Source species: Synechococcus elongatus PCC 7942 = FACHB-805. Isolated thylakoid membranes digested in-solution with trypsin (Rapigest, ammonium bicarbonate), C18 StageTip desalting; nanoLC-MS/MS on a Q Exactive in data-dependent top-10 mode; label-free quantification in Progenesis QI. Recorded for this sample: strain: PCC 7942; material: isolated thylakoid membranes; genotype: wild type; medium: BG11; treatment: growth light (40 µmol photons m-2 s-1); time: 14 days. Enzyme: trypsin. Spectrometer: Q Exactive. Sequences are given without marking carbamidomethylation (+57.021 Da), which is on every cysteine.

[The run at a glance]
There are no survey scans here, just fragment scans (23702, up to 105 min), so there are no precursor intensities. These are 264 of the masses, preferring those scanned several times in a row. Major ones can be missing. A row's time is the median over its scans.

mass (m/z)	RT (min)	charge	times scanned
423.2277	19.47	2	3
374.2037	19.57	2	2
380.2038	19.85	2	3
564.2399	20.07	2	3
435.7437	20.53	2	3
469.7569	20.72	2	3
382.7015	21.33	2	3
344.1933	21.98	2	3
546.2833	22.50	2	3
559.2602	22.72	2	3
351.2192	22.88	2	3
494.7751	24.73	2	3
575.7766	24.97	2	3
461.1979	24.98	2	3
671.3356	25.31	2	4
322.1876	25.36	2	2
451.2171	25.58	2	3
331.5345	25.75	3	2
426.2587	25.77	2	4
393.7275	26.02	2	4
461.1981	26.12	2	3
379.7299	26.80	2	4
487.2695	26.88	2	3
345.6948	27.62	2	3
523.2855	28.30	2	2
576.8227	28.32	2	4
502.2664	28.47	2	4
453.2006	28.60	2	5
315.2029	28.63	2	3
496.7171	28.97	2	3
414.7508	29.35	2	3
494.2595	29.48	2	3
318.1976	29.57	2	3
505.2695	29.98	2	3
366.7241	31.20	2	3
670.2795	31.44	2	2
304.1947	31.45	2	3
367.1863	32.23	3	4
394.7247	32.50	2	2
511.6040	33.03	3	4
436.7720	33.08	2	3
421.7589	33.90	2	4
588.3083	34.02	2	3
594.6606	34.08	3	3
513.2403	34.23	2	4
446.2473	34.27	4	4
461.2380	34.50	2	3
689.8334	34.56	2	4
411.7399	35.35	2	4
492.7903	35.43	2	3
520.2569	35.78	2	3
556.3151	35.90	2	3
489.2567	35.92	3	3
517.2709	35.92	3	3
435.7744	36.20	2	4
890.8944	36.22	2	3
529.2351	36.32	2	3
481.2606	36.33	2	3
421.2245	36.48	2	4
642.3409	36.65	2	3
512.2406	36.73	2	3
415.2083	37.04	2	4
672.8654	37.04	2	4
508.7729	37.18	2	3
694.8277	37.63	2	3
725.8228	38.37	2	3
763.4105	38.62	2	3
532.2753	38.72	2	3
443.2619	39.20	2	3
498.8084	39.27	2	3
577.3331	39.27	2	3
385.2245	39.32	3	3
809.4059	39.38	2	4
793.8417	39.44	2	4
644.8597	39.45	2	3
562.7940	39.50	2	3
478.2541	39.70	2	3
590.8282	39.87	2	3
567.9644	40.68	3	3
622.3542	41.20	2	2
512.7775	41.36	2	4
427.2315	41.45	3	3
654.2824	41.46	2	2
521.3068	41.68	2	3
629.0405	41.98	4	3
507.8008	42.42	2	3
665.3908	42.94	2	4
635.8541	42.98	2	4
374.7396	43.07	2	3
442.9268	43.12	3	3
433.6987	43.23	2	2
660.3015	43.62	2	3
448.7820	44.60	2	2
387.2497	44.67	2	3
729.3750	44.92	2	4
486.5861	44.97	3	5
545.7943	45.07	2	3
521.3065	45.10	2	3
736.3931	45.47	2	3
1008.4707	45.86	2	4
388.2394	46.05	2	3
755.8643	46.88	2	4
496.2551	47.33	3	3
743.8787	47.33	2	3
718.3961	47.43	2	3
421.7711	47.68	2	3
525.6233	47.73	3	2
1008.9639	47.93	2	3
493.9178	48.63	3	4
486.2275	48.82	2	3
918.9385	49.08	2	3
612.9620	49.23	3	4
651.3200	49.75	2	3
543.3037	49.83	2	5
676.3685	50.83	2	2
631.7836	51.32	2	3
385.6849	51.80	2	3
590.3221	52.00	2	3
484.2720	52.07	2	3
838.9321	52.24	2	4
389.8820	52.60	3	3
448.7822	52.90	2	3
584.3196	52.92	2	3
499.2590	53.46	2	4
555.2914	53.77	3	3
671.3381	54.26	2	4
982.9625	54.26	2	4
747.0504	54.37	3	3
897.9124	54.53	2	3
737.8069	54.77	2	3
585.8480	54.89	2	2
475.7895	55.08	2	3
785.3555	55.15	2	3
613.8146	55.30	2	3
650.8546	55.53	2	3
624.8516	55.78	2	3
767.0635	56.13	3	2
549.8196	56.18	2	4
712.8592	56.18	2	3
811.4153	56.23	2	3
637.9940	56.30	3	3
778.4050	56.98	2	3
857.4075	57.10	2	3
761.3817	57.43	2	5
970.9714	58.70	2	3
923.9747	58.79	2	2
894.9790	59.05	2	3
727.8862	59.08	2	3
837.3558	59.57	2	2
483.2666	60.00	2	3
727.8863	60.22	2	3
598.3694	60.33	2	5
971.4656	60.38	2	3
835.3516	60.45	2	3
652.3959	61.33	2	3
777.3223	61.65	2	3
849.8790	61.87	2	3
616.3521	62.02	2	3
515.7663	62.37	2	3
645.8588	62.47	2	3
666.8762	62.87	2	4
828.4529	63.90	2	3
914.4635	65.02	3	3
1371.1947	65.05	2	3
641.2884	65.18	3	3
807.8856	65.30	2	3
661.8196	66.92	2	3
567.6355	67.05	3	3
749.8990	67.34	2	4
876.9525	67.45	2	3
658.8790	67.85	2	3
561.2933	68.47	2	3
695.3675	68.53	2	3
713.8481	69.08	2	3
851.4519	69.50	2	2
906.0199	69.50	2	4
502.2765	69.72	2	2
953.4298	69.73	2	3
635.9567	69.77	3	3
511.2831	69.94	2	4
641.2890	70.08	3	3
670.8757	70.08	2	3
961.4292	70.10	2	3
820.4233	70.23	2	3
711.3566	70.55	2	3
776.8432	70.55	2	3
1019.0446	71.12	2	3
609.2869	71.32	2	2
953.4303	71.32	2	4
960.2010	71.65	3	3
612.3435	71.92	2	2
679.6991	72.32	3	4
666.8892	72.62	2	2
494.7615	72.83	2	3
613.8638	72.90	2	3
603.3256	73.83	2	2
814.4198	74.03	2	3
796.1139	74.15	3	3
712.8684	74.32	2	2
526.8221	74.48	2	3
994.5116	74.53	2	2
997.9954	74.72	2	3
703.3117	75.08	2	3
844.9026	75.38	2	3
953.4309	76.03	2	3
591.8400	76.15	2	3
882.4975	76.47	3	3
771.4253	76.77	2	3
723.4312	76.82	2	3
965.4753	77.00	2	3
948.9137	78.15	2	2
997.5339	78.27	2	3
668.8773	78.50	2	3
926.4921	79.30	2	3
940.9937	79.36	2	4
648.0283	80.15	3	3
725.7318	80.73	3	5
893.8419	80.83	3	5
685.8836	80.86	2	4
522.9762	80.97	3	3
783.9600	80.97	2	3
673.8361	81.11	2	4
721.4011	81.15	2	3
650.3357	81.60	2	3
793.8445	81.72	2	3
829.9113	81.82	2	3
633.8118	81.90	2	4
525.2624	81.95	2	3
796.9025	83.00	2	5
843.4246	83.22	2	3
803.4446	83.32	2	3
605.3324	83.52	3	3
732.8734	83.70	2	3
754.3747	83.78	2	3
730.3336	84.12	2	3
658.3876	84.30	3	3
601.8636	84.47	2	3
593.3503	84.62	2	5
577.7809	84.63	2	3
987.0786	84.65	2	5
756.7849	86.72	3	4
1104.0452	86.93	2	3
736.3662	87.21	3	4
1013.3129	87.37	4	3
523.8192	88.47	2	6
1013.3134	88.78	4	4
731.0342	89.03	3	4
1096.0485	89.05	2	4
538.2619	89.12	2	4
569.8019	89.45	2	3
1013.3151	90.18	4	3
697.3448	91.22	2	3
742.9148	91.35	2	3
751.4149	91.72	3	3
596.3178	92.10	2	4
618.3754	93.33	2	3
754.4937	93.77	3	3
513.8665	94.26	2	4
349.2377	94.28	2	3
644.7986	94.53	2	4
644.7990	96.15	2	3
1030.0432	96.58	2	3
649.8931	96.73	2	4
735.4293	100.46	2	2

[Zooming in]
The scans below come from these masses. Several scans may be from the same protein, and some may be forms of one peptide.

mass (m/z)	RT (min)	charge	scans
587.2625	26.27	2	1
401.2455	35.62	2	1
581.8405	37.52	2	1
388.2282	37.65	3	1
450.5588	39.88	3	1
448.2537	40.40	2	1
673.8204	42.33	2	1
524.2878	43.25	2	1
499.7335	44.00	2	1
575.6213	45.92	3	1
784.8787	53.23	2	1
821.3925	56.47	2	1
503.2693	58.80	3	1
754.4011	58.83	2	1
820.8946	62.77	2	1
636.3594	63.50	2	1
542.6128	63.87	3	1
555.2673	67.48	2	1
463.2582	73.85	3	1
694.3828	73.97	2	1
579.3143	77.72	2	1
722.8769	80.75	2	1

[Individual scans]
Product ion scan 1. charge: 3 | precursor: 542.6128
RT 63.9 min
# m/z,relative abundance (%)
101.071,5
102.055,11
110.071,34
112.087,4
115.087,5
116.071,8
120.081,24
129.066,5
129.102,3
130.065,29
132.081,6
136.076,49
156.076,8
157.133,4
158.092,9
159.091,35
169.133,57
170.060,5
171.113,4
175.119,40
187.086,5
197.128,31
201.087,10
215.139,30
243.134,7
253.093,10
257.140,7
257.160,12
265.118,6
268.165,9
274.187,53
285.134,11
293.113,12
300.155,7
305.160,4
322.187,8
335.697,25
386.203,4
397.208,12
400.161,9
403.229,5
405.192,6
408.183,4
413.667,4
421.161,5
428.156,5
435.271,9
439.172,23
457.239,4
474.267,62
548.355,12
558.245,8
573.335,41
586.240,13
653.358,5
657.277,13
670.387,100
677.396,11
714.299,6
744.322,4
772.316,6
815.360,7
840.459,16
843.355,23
Labelled peaks: 102.055: E immonium; 110.071: H immonium; 112.087: R-NH3 immonium; 120.081: F immonium; 158.092: y1-NH3; 159.091: W immonium; 169.133: internal-PV-CO; 171.113: internal-VA; 175.119: y1; 197.128: internal-PV; 201.087: internal-AE; 253.093: internal-DH; 257.140: internal-HF-CO; 257.160: y2-NH3; 268.165: internal-PVA; 274.187: y2; 285.134: internal-HF; 300.155: internal-VAE; 335.697: y6(2+); 386.203: y3-NH3; 397.208: internal-PVAE; 400.161: internal-DHF; 403.229: y3; 405.192: internal-FWA; 421.161: b3-H2O; 439.172: b3; 457.239: y4-NH3; 474.267: y4; 558.245: a4; 573.335: y5; 586.240: b4; 653.358: y6-NH3; 670.387: y6; 744.322: a5; 772.316: b5; 815.360: a6; 843.355: b6
Sequences that fit:
1) WDHFWALPVAEVR: 99%
Source protein: Coenzyme Q (Ubiquinone) biosynthesis protein Coq4 (Synpcc7942_0768, Q31Q69)

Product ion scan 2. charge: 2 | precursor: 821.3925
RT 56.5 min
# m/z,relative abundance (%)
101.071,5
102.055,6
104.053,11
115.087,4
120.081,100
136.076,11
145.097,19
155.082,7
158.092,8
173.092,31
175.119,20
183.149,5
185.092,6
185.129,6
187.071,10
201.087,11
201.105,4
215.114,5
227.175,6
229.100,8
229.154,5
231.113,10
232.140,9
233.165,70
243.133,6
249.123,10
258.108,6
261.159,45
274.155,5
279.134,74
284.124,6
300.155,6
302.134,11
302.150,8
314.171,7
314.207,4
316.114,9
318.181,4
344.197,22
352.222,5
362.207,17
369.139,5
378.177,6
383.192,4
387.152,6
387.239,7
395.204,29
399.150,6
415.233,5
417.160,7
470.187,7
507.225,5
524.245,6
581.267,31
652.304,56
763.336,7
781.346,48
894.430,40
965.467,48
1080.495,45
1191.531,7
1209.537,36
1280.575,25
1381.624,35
Labelled peaks: 102.055: E immonium; 120.081: F immonium; 136.076: Y immonium; 145.097: internal-TA-CO; 155.082: internal-TA-H2O; 158.092: y1-NH3; 173.092: internal-TA; 175.119: y1; 185.129: internal-AL; 187.071: internal-DA; 201.087: internal-AE; 215.114: y2-NH3; 231.113: internal-FT-H2O; 232.140: y2; 233.165: a2; 243.133: internal-LE; 249.123: internal-FT; 258.108: internal-EAG; 261.159: b2; 284.124: internal-TAE-H2O; 300.155: internal-DAL; 302.134: internal-TAE; 314.171: internal-ALE; 316.114: internal-AED; 344.197: b3-H2O; 362.207: b3; 378.177: y3-NH3; 387.152: internal-AEDA; 395.204: y3; 415.233: b4-H2O; 417.160: internal-TAED; 524.245: y4; 581.267: y5; 652.304: y6; 763.336: y7-H2O; 781.346: y7; 894.430: y8; 965.467: y9; 1080.495: y10; 1191.531: y11-H2O; 1209.537: y11; 1280.575: y12; 1381.624: y13
Sequences that fit:
1) LFTAEDALEAGEYGR: 99%
Source protein: Coenzyme Q (Ubiquinone) biosynthesis protein Coq4 (Synpcc7942_0768, Q31Q69)

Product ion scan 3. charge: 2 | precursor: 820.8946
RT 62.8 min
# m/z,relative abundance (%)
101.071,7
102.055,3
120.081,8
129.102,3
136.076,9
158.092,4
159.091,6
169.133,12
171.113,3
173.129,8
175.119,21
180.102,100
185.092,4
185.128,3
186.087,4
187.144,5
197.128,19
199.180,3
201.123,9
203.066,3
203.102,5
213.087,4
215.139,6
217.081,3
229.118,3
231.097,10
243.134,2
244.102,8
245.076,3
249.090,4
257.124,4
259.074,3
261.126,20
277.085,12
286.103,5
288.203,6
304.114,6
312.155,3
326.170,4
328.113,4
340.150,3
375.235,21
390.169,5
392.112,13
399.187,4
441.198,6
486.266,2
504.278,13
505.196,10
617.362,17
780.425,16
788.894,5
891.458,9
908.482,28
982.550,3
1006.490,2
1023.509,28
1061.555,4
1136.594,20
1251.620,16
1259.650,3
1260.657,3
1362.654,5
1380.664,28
Labelled peaks: 101.071: Q immonium; 102.055: E immonium; 136.076: Y immonium; 158.092: y1-NH3; 173.129: internal-SI-CO; 175.119: y1; 197.128: b2-CH4SO; 201.123: internal-SI; 215.139: internal-LE-CO; 217.081: internal-ES; 229.118: internal-DL; 243.134: internal-LE; 245.076: internal-ED; 249.090: internal-M(ox)E-CO; 259.074: internal-M(ox)E-H2O; 261.126: b2; 277.085: internal-M(ox)E; 288.203: y2; 326.170: b3-CH4SO; 375.235: y3; 390.169: b3; 392.112: internal-M(ox)ED; 441.198: b4-CH4SO; 486.266: y4-H2O; 504.278: y4; 505.196: b4; 617.362: y5; 780.425: y6; 788.894: precursor-CH4SO(2+); 891.458: y7-NH3; 908.482: y7; 1006.490: y8-NH3; 1023.509: y8; 1136.594: y9; 1251.620: y10; 1362.654: y11-H2O; 1380.664: y11
Sequences that fit:
1) LM(ox)EDLDQYLESIR: 99%
Source protein: Uncharacterized protein (Synpcc7942_0581, Q31QQ6)

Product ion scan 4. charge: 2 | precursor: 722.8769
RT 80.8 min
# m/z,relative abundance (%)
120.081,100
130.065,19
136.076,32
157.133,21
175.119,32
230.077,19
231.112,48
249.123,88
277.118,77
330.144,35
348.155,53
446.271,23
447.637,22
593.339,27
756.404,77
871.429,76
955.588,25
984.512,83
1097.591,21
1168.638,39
Labelled peaks: 120.081: F immonium; 136.076: Y immonium; 175.119: y1; 249.123: a2; 277.118: b2; 330.144: b3-H2O; 348.155: b3; 446.271: y4; 593.339: y5; 756.404: y6; 871.429: y7; 984.512: y8; 1097.591: y9; 1168.638: y10
Sequences that fit:
1) EFALLDYFGLTR: 99%
Source protein: Metal dependent phosphohydrolase (Synpcc7942_0779, Q31Q58)

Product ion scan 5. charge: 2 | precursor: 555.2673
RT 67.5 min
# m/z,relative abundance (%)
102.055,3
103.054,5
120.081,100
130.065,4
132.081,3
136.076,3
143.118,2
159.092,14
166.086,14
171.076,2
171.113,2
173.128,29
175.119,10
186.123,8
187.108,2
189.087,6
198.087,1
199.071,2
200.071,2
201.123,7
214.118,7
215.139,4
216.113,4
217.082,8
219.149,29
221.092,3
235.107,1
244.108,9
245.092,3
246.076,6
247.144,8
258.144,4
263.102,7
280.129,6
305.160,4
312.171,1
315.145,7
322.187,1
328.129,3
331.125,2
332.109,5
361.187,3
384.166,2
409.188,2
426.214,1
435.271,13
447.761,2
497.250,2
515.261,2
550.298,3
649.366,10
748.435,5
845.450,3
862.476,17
Labelled peaks: none
Sequences that fit: no peptide assigned
Several fragments fit a peptide of similar m/z: FVNVVDLFR [z=2] - 175.119: y1; 247.144: b2; 322.187: y2; 361.187: b3; 435.271: y3; 550.298: y4; 649.366: y5; 748.435: y6; 862.476: y7

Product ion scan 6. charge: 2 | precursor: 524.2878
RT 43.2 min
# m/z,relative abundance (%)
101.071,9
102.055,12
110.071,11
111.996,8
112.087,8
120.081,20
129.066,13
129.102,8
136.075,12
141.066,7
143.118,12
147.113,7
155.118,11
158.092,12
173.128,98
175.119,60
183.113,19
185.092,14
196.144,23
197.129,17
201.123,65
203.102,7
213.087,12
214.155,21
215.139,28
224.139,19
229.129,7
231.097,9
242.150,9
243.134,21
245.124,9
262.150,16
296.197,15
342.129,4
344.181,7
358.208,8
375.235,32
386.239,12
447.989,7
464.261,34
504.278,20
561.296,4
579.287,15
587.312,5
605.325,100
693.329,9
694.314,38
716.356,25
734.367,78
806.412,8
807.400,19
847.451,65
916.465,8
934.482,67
Labelled peaks: 102.055: E immonium; 112.087: R-NH3 immonium; 158.092: y1-NH3; 173.128: a2; 175.119: y1; 183.113: b2-H2O; 201.123: b2; 203.102: internal-ET-CO; 213.087: internal-ET-H2O; 215.139: internal-LE-CO; 231.097: internal-ET; 243.134: internal-LE; 245.124: y2-NH3; 262.150: y2; 296.197: b3-H2O; 344.181: internal-LET; 358.208: y3-NH3; 375.235: y3; 504.278: y4; 587.312: y5-H2O; 605.325: y5; 716.356: y6-H2O; 734.367: y6; 847.451: y7; 916.465: y8-H2O; 934.482: y8
Sequences that fit:
1) LSLETELSR: 99%
Source protein: Uncharacterized protein (Synpcc7942_0581, Q31QQ6)
Further peaks fit a co-eluting peptide: QLINDFAAR [z=2] - 242.150: b2; 464.261: y4; 579.287: y5; 693.329: y6; 806.412: y7

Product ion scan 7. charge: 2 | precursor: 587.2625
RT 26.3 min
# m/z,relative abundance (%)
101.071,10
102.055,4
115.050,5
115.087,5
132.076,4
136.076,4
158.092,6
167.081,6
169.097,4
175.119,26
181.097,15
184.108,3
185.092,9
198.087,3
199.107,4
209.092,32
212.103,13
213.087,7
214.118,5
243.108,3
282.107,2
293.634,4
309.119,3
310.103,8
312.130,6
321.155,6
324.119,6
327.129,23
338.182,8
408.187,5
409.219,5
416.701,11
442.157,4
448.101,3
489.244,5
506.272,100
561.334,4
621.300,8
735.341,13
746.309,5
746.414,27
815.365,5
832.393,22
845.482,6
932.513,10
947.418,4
Labelled peaks: 102.055: a1; 136.076: Y immonium; 158.092: y1-NH3; 169.097: internal-PA; 175.119: y1; 184.108: internal-PN-CO; 185.092: internal-PD-CO; 199.107: a2; 209.092: b2-H2O; 212.103: internal-PN; 213.087: internal-PD; 321.155: y2-NH3; 324.119: b3-H2O; 327.129: internal-DPN; 338.182: y2; 408.187: y7-NH3(2+); 409.219: y3; 416.701: y7(2+); 442.157: internal-DPND; 489.244: y4-NH3; 506.272: y4; 621.300: y5; 735.341: y6; 815.365: y7-NH3; 832.393: y7; 947.418: y8
Sequences that fit:
1) EPDPNDPAYR: 99%
Source protein: 2TM domain-containing protein (Synpcc7942_1948, Q31LU1)
Further peaks fit a co-eluting peptide: GGQSVGQATLTR [z=2] - 115.050: b2; 243.108: b3; 561.334: y5; 746.414: y7; 845.482: y8; 932.513: y9

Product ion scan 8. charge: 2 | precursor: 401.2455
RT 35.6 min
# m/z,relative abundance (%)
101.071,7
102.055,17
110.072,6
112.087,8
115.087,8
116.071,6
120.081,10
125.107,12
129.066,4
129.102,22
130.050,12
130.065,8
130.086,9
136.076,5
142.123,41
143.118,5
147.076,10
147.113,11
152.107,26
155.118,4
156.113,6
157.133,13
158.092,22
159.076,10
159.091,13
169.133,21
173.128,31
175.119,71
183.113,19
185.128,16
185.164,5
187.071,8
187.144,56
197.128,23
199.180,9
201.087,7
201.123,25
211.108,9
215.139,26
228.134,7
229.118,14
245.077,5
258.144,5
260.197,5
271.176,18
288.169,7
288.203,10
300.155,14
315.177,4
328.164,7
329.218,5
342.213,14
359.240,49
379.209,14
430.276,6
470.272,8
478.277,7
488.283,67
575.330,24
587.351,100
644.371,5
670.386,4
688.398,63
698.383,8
Labelled peaks: 102.055: E immonium; 112.087: R-NH3 immonium; 157.133: internal-AL-CO; 158.092: y1-NH3; 173.128: internal-TV-CO; 175.119: y1; 183.113: internal-TV-H2O; 185.128: internal-AL; 187.144: a2; 197.128: b2-H2O; 201.087: internal-EA; 201.123: internal-TV; 211.108: internal-VE-H2O; 215.139: b2; 229.118: internal-VE; 271.176: y2-NH3; 288.203: y2; 300.155: internal-VEA; 342.213: y3-NH3; 359.240: y3; 470.272: y4-H2O; 488.283: y4; 587.351: y5; 670.386: y6-H2O; 688.398: y6
Sequences that fit:
1) LTVEALR: 99%
Source protein: Coenzyme Q (Ubiquinone) biosynthesis protein Coq4 (Synpcc7942_0768, Q31Q69)

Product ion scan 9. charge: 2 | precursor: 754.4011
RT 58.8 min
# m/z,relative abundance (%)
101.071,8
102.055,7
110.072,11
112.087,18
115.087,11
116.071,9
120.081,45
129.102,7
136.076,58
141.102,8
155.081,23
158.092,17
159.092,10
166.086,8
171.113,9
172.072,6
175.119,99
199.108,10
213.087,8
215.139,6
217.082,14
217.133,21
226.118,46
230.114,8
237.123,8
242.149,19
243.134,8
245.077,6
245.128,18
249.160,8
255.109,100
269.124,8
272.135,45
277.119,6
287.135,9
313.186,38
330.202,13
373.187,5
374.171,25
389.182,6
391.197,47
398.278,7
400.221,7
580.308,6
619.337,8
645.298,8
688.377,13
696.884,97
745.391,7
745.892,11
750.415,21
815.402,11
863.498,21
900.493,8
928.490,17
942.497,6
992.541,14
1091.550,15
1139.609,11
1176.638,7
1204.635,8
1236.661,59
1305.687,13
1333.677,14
Labelled peaks: 102.055: E immonium; 112.087: R-NH3 immonium; 120.081: F immonium; 136.076: Y immonium; 158.092: y1-NH3; 171.113: internal-IG; 175.119: y1; 215.139: internal-EI-CO; 217.133: internal-PF-CO; 243.134: internal-EI; 245.128: internal-PF; 255.109: b2-NH3; 272.135: b2; 277.119: internal-FE; 287.135: y2-NH3; 374.171: internal-PFE; 400.221: y3-NH3; 580.308: y4; 645.298: b5; 688.377: y11-NH3(2+); 696.884: y11(2+); 745.391: precursor-H2O(2+); 745.892: precursor-NH3(2+); 750.415: y6; 815.402: b7; 863.498: y7; 900.493: a8; 928.490: b8; 992.541: y8; 1091.550: b9; 1139.609: y9; 1176.638: a10; 1204.635: b10; 1236.661: y10; 1305.687: a11; 1333.677: b11
Sequences that fit:
1) DRPFEIGLYLER: 99%
Source protein: Glycerophosphoryl diester phosphodiesterase membrane domain-containing protein (Synpcc7942_2424, Q31KG5)

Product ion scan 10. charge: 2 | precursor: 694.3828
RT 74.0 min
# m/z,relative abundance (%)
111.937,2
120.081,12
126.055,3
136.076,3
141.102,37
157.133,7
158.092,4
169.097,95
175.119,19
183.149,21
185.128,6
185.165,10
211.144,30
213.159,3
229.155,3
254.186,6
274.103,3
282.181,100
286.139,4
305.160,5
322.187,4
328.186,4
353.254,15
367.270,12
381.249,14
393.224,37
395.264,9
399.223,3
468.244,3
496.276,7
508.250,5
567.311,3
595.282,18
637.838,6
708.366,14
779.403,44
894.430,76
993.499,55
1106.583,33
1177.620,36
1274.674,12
Labelled peaks: 120.081: F immonium; 141.102: internal-PA-CO; 157.133: internal-AL-CO; 158.092: y1-NH3; 169.097: internal-PA; 175.119: y1; 183.149: a2; 185.128: internal-AL; 185.165: internal-LV-CO; 211.144: b2; 213.159: internal-LV; 254.186: a3; 274.103: internal-SDA; 282.181: b3; 286.139: internal-VDA; 305.160: y2-NH3; 322.187: y2; 328.186: internal-LVD; 367.270: a4; 381.249: internal-PALV; 393.224: y3; 395.264: b4; 399.223: internal-ALVD; 496.276: internal-PALVD; 508.250: y4; 567.311: internal-PALVDA; 595.282: y5; 637.838: y12(2+); 708.366: y6; 779.403: y7; 894.430: y8; 993.499: y9; 1106.583: y10; 1177.620: y11; 1274.674: y12
Sequences that fit:
1) IPALVDAISDAFR: 99%
Source protein: Coenzyme Q (Ubiquinone) biosynthesis protein Coq4 (Synpcc7942_0768, Q31Q69)

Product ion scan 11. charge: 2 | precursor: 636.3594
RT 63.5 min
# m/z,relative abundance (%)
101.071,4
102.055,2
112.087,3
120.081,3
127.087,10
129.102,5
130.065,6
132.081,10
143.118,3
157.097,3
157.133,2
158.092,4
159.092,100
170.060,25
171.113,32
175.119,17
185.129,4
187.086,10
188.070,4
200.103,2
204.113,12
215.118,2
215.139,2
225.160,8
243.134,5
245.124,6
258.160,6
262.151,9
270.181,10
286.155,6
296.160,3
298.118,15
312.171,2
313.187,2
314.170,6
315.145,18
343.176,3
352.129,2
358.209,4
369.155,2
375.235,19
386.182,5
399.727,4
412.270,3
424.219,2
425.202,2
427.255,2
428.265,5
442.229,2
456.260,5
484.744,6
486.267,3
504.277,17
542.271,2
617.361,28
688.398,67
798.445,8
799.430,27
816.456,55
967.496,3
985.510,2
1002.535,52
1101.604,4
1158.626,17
Labelled peaks: 101.071: Q immonium; 102.055: E immonium; 112.087: R-NH3 immonium; 129.102: internal-GV-CO; 143.118: a2; 157.097: internal-GV; 157.133: internal-AL-CO; 158.092: y1-NH3; 159.092: W immonium; 171.113: b2; 175.119: y1; 185.129: internal-AL; 200.103: internal-QA; 215.139: internal-LE-CO; 243.134: internal-LE; 245.124: y2-NH3; 258.160: internal-VW-CO; 262.151: y2; 270.181: b3; 286.155: internal-VW; 296.160: internal-ALE-H2O; 313.187: internal-QAL; 314.170: internal-ALE; 315.145: internal-WQ; 343.176: internal-GVW; 358.209: y3-NH3; 375.235: y3; 386.182: internal-WQA; 399.727: y7-H2O(2+); 427.255: internal-ALEL; 428.265: a4; 442.229: internal-QALE; 456.260: b4; 486.267: y4-H2O; 504.277: y4; 617.361: y5; 688.398: y6; 798.445: y7-H2O; 799.430: y7-NH3; 816.456: y7; 985.510: y8-NH3; 1002.535: y8; 1101.604: y9; 1158.626: y10
Sequences that fit:
1) IGVWQALELSR: 99%
Source protein: Glycerophosphoryl diester phosphodiesterase membrane domain-containing protein (Synpcc7942_2424, Q31KG5)

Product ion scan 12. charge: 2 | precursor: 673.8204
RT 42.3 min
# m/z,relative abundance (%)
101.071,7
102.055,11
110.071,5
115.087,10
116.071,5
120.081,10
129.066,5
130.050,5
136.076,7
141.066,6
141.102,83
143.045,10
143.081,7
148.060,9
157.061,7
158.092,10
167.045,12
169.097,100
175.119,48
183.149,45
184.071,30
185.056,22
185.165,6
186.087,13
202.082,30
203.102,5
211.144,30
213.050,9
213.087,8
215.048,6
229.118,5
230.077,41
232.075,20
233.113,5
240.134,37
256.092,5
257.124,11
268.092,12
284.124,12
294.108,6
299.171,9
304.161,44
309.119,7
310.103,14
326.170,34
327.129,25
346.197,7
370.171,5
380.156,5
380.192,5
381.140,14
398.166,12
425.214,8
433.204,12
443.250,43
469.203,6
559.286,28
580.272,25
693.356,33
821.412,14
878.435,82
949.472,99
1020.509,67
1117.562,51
Labelled peaks: 101.071: Q immonium; 102.055: E immonium; 115.087: internal-AA-CO; 120.081: F immonium; 129.066: internal-AG; 141.102: internal-PA-CO; 143.081: internal-AA; 158.092: y1-NH3; 169.097: internal-PA; 175.119: y1; 186.087: internal-GQ; 202.082: a2; 213.050: b2-NH3; 213.087: internal-DP; 230.077: b2; 240.134: internal-PAA; 257.124: internal-AGQ; 284.124: internal-DPA; 299.171: internal-GQL; 304.161: y2; 309.119: b3-H2O; 310.103: b3-NH3; 327.129: b3; 370.171: a4; 380.156: b4-H2O; 381.140: b4-NH3; 398.166: b4; 425.214: internal-PAAGQ; 433.204: y3; 469.203: b5; 559.286: y10(2+); 580.272: y4; 693.356: y5; 821.412: y6; 878.435: y7; 949.472: y8; 1020.509: y9; 1117.562: y10
Sequences that fit:
1) NDPAAGQLFEER: 99%
Source protein: Coenzyme Q (Ubiquinone) biosynthesis protein Coq4 (Synpcc7942_0768, Q31Q69)

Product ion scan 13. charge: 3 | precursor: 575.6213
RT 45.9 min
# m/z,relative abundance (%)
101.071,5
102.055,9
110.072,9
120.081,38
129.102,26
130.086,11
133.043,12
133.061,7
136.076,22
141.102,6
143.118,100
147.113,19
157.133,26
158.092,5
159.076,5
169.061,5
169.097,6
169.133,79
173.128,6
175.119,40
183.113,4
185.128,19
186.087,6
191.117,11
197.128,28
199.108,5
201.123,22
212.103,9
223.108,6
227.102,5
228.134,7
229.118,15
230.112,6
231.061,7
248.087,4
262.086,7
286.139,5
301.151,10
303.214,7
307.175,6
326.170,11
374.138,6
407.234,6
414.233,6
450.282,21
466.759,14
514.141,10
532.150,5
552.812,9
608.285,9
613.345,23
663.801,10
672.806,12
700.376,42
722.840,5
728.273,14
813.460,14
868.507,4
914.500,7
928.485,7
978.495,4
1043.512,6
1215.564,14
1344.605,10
Labelled peaks: 102.055: E immonium; 120.081: F immonium; 136.076: Y immonium; 157.133: a2; 158.092: y1-NH3; 175.119: y1; 185.128: b2; 286.139: internal-VEG; 303.214: y2; 307.175: y4(2+); 326.170: internal-PVE; 407.234: y6(2+); 450.282: y3; 608.285: y10(2+); 613.345: y4; 663.801: y11-H2O(2+); 672.806: y11(2+); 700.376: y5; 813.460: y6; 928.485: y7; 1043.512: y8; 1215.564: y10; 1344.605: y11
Sequences that fit:
1) IAPVEGDDDLSYFKR: 99%
Source protein: Coenzyme Q (Ubiquinone) biosynthesis protein Coq4 (Synpcc7942_0768, Q31Q69)

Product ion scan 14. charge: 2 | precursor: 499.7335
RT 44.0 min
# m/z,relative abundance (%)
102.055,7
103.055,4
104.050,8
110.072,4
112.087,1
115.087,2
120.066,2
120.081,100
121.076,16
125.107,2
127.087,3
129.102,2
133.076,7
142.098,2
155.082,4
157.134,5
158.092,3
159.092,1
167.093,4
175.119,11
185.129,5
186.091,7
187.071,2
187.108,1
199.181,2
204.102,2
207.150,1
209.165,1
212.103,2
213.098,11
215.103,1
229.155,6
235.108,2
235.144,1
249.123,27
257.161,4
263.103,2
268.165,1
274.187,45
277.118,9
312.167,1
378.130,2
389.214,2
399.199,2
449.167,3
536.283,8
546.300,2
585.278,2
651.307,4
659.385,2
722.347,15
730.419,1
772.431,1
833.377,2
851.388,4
Labelled peaks: 102.055: E immonium; 112.087: R-NH3 immonium; 120.081: F immonium; 158.092: y1-NH3; 175.119: y1; 187.071: internal-AD; 187.108: internal-DV-CO; 215.103: internal-DV; 235.108: internal-DF-CO; 249.123: a2; 257.161: y2-NH3; 263.103: internal-DF; 274.187: y2; 277.118: b2; 378.130: internal-DFD; 389.214: y3; 449.167: internal-ADFD; 536.283: y4; 651.307: y5; 722.347: y6; 833.377: y7-H2O; 851.388: y7
Sequences that fit:
1) FEADFDVR: 99%
Source protein: Coenzyme Q (Ubiquinone) biosynthesis protein Coq4 (Synpcc7942_0768, Q31Q69)

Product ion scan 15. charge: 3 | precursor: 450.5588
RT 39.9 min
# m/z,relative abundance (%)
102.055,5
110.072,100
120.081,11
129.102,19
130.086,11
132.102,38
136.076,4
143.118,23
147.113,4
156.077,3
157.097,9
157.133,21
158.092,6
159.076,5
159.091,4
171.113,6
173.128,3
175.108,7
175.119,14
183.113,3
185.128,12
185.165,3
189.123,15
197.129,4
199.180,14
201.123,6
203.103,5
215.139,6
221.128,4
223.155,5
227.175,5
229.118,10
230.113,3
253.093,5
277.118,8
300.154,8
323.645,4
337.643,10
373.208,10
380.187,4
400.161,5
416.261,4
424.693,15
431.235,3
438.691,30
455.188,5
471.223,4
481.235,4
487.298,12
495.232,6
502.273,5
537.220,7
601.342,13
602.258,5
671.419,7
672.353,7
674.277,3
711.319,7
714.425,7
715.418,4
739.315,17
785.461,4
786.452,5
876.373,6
Labelled peaks: 110.072: H immonium; 120.081: F immonium; 132.102: y1; 171.113: y2-H2O; 175.108: a2; 189.123: y2; 203.103: b2; 230.113: internal-ATG; 400.161: internal-HDF; 438.691: b7(2+); 455.188: b4; 495.232: b8(2+); 537.220: internal-HDFH; 602.258: b5; 711.319: a6; 739.315: b6; 876.373: b7
Sequences that fit:
1) TTHDFHHIATGL: 99%
Source protein: Coenzyme Q (Ubiquinone) biosynthesis protein Coq4 (Synpcc7942_0768, Q31Q69)

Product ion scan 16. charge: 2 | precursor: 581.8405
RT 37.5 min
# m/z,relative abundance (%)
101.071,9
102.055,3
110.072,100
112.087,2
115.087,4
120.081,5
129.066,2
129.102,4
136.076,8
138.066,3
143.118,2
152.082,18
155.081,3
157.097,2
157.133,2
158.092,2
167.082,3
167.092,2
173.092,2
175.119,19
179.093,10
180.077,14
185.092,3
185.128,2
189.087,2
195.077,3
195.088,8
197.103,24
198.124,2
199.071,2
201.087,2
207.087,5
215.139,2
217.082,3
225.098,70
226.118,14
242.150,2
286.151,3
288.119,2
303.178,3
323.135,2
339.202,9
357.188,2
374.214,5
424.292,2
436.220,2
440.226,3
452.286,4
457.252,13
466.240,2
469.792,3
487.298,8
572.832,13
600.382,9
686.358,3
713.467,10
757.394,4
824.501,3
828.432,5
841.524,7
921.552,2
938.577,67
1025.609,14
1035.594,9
Labelled peaks: 101.071: Q immonium; 110.072: H immonium; 112.087: R-NH3 immonium; 157.097: internal-SP-CO; 157.133: internal-LA-CO; 158.092: y1-NH3; 167.082: internal-SP-H2O; 175.119: y1; 185.092: internal-SP; 185.128: internal-LA; 197.103: a2; 198.124: internal-PQ-CO; 207.087: b2-H2O; 225.098: b2; 226.118: internal-PQ; 242.150: internal-QL; 286.151: y2-NH3; 303.178: y2; 339.202: internal-PQL; 357.188: y3-NH3; 374.214: y3; 452.286: internal-PQLL; 469.792: y8(2+); 487.298: y4; 572.832: precursor-H2O(2+); 600.382: y5; 713.467: y6; 824.501: y7-NH3; 841.524: y7; 921.552: y8-NH3; 938.577: y8; 1025.609: y9
Sequences that fit:
1) HSPQLLLAQR: 99%
Source protein: Coenzyme Q (Ubiquinone) biosynthesis protein Coq4 (Synpcc7942_0768, Q31Q69)

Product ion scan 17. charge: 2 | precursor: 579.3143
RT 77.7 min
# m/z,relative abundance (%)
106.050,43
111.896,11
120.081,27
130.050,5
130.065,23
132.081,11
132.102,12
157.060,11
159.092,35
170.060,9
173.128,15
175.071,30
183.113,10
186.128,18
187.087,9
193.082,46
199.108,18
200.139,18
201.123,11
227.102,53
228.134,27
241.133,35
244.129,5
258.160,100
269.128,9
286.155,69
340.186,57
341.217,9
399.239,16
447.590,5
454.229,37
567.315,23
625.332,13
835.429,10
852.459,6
Labelled peaks: 106.050: y1; 159.092: W immonium; 173.128: internal-LS-CO; 175.071: y2-H2O; 183.113: internal-LS-H2O; 193.082: y2; 199.108: internal-PE-CO; 200.139: internal-LN-CO; 201.123: internal-LS; 227.102: internal-PE; 228.134: internal-LN; 258.160: a2; 286.155: b2; 340.186: internal-LPE; 341.217: internal-LNL; 399.239: b3; 454.229: internal-PELN; 567.315: internal-PELNL; 625.332: b5; 835.429: b7-NH3; 852.459: b7
Sequences that fit:
1) WVLPELNLSS: 99%
Source protein: Coenzyme Q (Ubiquinone) biosynthesis protein Coq4 (Synpcc7942_0768, Q31Q69)

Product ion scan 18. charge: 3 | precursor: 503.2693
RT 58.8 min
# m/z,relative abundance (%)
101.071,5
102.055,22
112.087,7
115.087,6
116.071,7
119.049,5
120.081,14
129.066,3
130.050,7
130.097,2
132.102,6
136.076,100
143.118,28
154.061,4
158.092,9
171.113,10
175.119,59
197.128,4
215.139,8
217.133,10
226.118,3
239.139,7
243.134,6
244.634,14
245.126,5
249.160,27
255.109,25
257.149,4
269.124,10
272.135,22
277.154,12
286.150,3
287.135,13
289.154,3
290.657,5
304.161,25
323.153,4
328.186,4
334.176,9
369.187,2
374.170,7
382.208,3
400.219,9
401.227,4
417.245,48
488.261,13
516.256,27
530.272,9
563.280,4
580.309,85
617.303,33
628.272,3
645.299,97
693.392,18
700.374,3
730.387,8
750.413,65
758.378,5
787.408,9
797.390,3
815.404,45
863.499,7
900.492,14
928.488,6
Same neutral mass as scan 9, at another charge and at about the same time. Recurring here: that scan's b2, b5, b7, b8, y1, y4, y6 and y7.
Labelled peaks: 102.055: E immonium; 112.087: R-NH3 immonium; 120.081: F immonium; 136.076: Y immonium; 143.118: internal-IG-CO; 158.092: y1-NH3; 171.113: internal-IG; 175.119: y1; 215.139: internal-EI-CO; 217.133: internal-PF-CO; 243.134: internal-EI; 245.126: internal-PF; 249.160: internal-LY-CO; 255.109: b2-NH3; 272.135: b2; 277.154: internal-LY; 286.150: y2-H2O; 287.135: y2-NH3; 290.657: y4(2+); 304.161: y2; 323.153: b5(2+); 334.176: internal-GLY; 369.187: b3; 374.170: internal-PFE; 400.219: y3-NH3; 401.227: internal-RPF; 417.245: y3; 488.261: y8-NH3(2+); 516.256: b4; 530.272: internal-RPFE; 563.280: y4-NH3; 580.309: y4; 617.303: a5; 628.272: b5-NH3; 645.299: b5; 693.392: y5; 730.387: a6; 750.413: y6; 758.378: b6; 787.408: a7; 797.390: b7-H2O; 815.404: b7; 863.499: y7; 900.492: a8; 928.488: b8
Sequences that fit:
1) DRPFEIGLYLER: 99%
Source protein: Glycerophosphoryl diester phosphodiesterase membrane domain-containing protein (Synpcc7942_2424, Q31KG5)

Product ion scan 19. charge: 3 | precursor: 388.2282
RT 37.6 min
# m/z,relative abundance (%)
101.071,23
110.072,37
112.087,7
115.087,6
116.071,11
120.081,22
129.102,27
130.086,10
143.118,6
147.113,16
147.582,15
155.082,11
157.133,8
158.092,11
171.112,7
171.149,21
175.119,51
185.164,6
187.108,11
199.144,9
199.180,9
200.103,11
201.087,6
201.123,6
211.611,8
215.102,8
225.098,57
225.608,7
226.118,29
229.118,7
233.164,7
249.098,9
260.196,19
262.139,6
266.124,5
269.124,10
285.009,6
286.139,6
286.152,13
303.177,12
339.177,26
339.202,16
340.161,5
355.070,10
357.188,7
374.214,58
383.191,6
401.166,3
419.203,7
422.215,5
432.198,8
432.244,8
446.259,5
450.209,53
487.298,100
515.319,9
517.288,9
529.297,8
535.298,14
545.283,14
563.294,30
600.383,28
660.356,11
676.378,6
Same neutral mass as scan 16, at another charge and at about the same time. Recurring here: scan 16's b2, y1, y2, y3, y4 and y5.
Labelled peaks: 101.071: Q immonium; 110.072: H immonium; 112.087: R-NH3 immonium; 158.092: y1-NH3; 175.119: y1; 200.103: internal-AQ; 225.098: b2; 225.608: b4(2+); 226.118: internal-PQ; 286.152: y2-NH3; 303.177: y2; 339.202: internal-PQL; 357.188: y3-NH3; 374.214: y3; 422.215: a4; 432.198: b4-H2O; 450.209: b4; 487.298: y4; 535.298: a5; 545.283: b5-H2O; 563.294: b5; 600.383: y5; 676.378: b6
Sequences that fit:
1) HSPQLLLAQR: 99%
Source protein: Coenzyme Q (Ubiquinone) biosynthesis protein Coq4 (Synpcc7942_0768, Q31Q69)

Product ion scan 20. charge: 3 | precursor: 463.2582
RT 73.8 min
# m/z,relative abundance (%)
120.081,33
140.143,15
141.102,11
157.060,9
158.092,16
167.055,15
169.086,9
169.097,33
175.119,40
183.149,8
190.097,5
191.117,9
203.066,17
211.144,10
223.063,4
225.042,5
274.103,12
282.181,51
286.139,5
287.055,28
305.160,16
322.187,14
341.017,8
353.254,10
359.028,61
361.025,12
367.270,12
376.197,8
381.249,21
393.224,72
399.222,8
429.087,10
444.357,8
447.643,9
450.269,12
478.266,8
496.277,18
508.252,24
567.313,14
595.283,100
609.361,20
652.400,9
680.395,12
The same neutral mass as scan 10, at another charge and at about the same time. The peaks in common include that scan's b2, b3, y1, y2, y3, y4 and y5.
Labelled peaks: 120.081: F immonium; 141.102: internal-PA-CO; 158.092: y1-NH3; 169.097: internal-PA; 175.119: y1; 183.149: a2; 203.066: internal-SD; 211.144: b2; 274.103: internal-SDA; 282.181: b3; 286.139: internal-VDA; 305.160: y2-NH3; 322.187: y2; 376.197: y3-NH3; 381.249: internal-PALV; 393.224: y3; 399.222: internal-ALVD; 496.277: internal-PALVD; 508.252: y4; 567.313: internal-PALVDA; 595.283: y5; 609.361: b6; 652.400: a7; 680.395: b7
Sequences that fit:
1) IPALVDAISDAFR: 99%
Source protein: Coenzyme Q (Ubiquinone) biosynthesis protein Coq4 (Synpcc7942_0768, Q31Q69)

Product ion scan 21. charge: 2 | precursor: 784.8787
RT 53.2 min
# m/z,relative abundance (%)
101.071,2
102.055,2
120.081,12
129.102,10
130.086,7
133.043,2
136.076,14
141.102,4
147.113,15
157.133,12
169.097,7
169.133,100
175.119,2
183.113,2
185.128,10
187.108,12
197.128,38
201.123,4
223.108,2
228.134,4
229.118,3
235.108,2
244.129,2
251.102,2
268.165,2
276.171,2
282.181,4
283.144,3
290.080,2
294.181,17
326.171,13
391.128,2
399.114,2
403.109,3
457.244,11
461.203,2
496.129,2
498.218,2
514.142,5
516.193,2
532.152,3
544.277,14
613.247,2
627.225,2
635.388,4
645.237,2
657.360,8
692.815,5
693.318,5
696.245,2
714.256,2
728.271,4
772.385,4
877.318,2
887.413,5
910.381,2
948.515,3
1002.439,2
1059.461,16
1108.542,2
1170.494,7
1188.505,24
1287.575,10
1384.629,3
Against scan 13, the neutral mass is about 156.10 Da lighter. Shared peaks include scan 13's b2. Shifted by that mass: that scan's y2 to 147.113 (y1 here), y3 to 294.181 (y2 here), y4 to 457.244 (y3 here), y5 to 544.277 (y4 here), y6 to 657.360 (y5 here).
Labelled peaks: 102.055: E immonium; 120.081: F immonium; 129.102: y1-H2O; 130.086: y1-NH3; 136.076: Y immonium; 141.102: internal-AP-CO; 147.113: y1; 157.133: a2; 169.097: internal-AP; 169.133: internal-PV-CO; 183.113: internal-LS-H2O; 185.128: b2; 197.128: internal-PV; 201.123: internal-LS; 223.108: internal-SY-CO; 229.118: internal-VE; 251.102: internal-SY; 268.165: internal-APV; 276.171: y2-H2O; 282.181: b3; 294.181: y2; 326.171: internal-PVE; 403.109: internal-GDDD; 457.244: y3; 498.218: internal-PVEGD; 544.277: y4; 613.247: internal-PVEGDD; 657.360: y5; 692.815: y12(2+); 693.318: y12(2+) 13C; 772.385: y6; 887.413: y7; 1002.439: y8; 1059.461: y9; 1170.494: y10-H2O; 1188.505: y10; 1287.575: y11; 1384.629: y12
Sequences that fit:
1) IAPVEGDDDLSYFK: 99%
Source protein: Coenzyme Q (Ubiquinone) biosynthesis protein Coq4 (Synpcc7942_0768, Q31Q69)

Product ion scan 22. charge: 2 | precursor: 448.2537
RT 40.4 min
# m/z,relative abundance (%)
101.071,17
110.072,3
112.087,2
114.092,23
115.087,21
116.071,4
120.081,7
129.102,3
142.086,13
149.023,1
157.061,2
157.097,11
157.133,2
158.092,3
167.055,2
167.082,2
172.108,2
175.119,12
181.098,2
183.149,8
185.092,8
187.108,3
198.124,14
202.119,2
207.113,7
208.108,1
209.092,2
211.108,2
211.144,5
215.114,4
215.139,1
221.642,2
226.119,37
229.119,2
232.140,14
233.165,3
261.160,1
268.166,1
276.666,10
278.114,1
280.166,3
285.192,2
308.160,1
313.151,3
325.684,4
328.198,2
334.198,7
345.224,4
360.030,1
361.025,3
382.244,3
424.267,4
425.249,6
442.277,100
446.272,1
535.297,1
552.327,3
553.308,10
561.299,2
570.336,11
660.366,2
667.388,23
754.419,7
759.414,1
Labelled peaks: 101.071: Q immonium; 112.087: R-NH3 immonium; 114.092: a1; 142.086: b1; 157.097: internal-SP-CO; 158.092: y1-NH3; 167.082: internal-SP-H2O; 175.119: y1; 183.149: internal-PI-CO; 185.092: internal-SP; 198.124: internal-PQ-CO; 211.108: b2-H2O; 211.144: internal-PI; 215.114: y2-NH3; 221.642: y4(2+); 226.119: internal-PQ; 229.119: b2; 232.140: y2; 268.166: internal-PIG; 308.160: b3-H2O; 313.151: internal-SPQ; 325.684: y6-NH3(2+); 328.198: y3-NH3; 334.198: y6(2+); 345.224: y3; 424.267: y4-H2O; 425.249: y4-NH3; 442.277: y4; 553.308: y5-NH3; 570.336: y5; 667.388: y6; 754.419: y7
Sequences that fit:
1) (ac)-VSPQPIGR: 99%
Source protein: Glycerophosphoryl diester phosphodiesterase membrane domain-containing protein (Synpcc7942_2424, Q31KG5)

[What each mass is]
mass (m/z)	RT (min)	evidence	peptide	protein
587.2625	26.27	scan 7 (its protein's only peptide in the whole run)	EPDPNDPAYR	2TM domain-containing protein (Q31LU1) (rests on one peptide)
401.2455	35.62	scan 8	LTVEALR	Coenzyme Q (Ubiquinone) biosynthesis protein Coq4 (Q31Q69)
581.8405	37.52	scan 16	HSPQLLLAQR	Coenzyme Q (Ubiquinone) biosynthesis protein Coq4 (Q31Q69)
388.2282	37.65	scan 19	HSPQLLLAQR	Coenzyme Q (Ubiquinone) biosynthesis protein Coq4 (Q31Q69)
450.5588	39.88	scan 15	TTHDFHHIATGL	Coenzyme Q (Ubiquinone) biosynthesis protein Coq4 (Q31Q69)
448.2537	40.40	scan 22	(ac)-VSPQPIGR	Glycerophosphoryl diester phosphodiesterase membrane domain-containing protein (Q31KG5)
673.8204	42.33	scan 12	NDPAAGQLFEER	Coenzyme Q (Ubiquinone) biosynthesis protein Coq4 (Q31Q69)
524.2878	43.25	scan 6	LSLETELSR	Uncharacterized protein (Q31QQ6)
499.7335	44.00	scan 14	FEADFDVR	Coenzyme Q (Ubiquinone) biosynthesis protein Coq4 (Q31Q69)
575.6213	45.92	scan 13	IAPVEGDDDLSYFKR	Coenzyme Q (Ubiquinone) biosynthesis protein Coq4 (Q31Q69)
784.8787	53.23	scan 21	IAPVEGDDDLSYFK	Coenzyme Q (Ubiquinone) biosynthesis protein Coq4 (Q31Q69)
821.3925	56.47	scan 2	LFTAEDALEAGEYGR	Coenzyme Q (Ubiquinone) biosynthesis protein Coq4 (Q31Q69)
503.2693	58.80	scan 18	DRPFEIGLYLER	Glycerophosphoryl diester phosphodiesterase membrane domain-containing protein (Q31KG5)
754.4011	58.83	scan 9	DRPFEIGLYLER	Glycerophosphoryl diester phosphodiesterase membrane domain-containing protein (Q31KG5)
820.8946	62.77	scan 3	LM(ox)EDLDQYLESIR	Uncharacterized protein (Q31QQ6)
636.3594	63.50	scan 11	IGVWQALELSR	Glycerophosphoryl diester phosphodiesterase membrane domain-containing protein (Q31KG5)
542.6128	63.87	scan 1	WDHFWALPVAEVR	Coenzyme Q (Ubiquinone) biosynthesis protein Coq4 (Q31Q69)
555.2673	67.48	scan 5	unknown	-
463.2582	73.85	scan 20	IPALVDAISDAFR	Coenzyme Q (Ubiquinone) biosynthesis protein Coq4 (Q31Q69)
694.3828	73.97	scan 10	IPALVDAISDAFR	Coenzyme Q (Ubiquinone) biosynthesis protein Coq4 (Q31Q69)
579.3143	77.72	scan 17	WVLPELNLSS	Coenzyme Q (Ubiquinone) biosynthesis protein Coq4 (Q31Q69)
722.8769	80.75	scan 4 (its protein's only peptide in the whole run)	EFALLDYFGLTR	Metal dependent phosphohydrolase (Q31Q58) (rests on one peptide)

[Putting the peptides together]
- Scans 1, 2, 8, 10, 12, 13, 14, 15, 16, 17, 19, 20 and 21: 11 peptides of Coenzyme Q (Ubiquinone) biosynthesis protein Coq4 (Synpcc7942_0768, Q31Q69). These scans cover residues 20-27, 29-72, 102-116, 120-131, 173-185 and 189-211 of its 218 residues.
- Scans 3 and 6: 2 peptides of Uncharacterized protein (Synpcc7942_0581, Q31QQ6). These scans cover residues 94-115 of its 115 residues.
- Scans 9, 11, 18 and 22: 3 peptides of Glycerophosphoryl diester phosphodiesterase membrane domain-containing protein (Synpcc7942_2424, Q31KG5). These scans cover residues 2-21 and 197-207 of its 267 residues.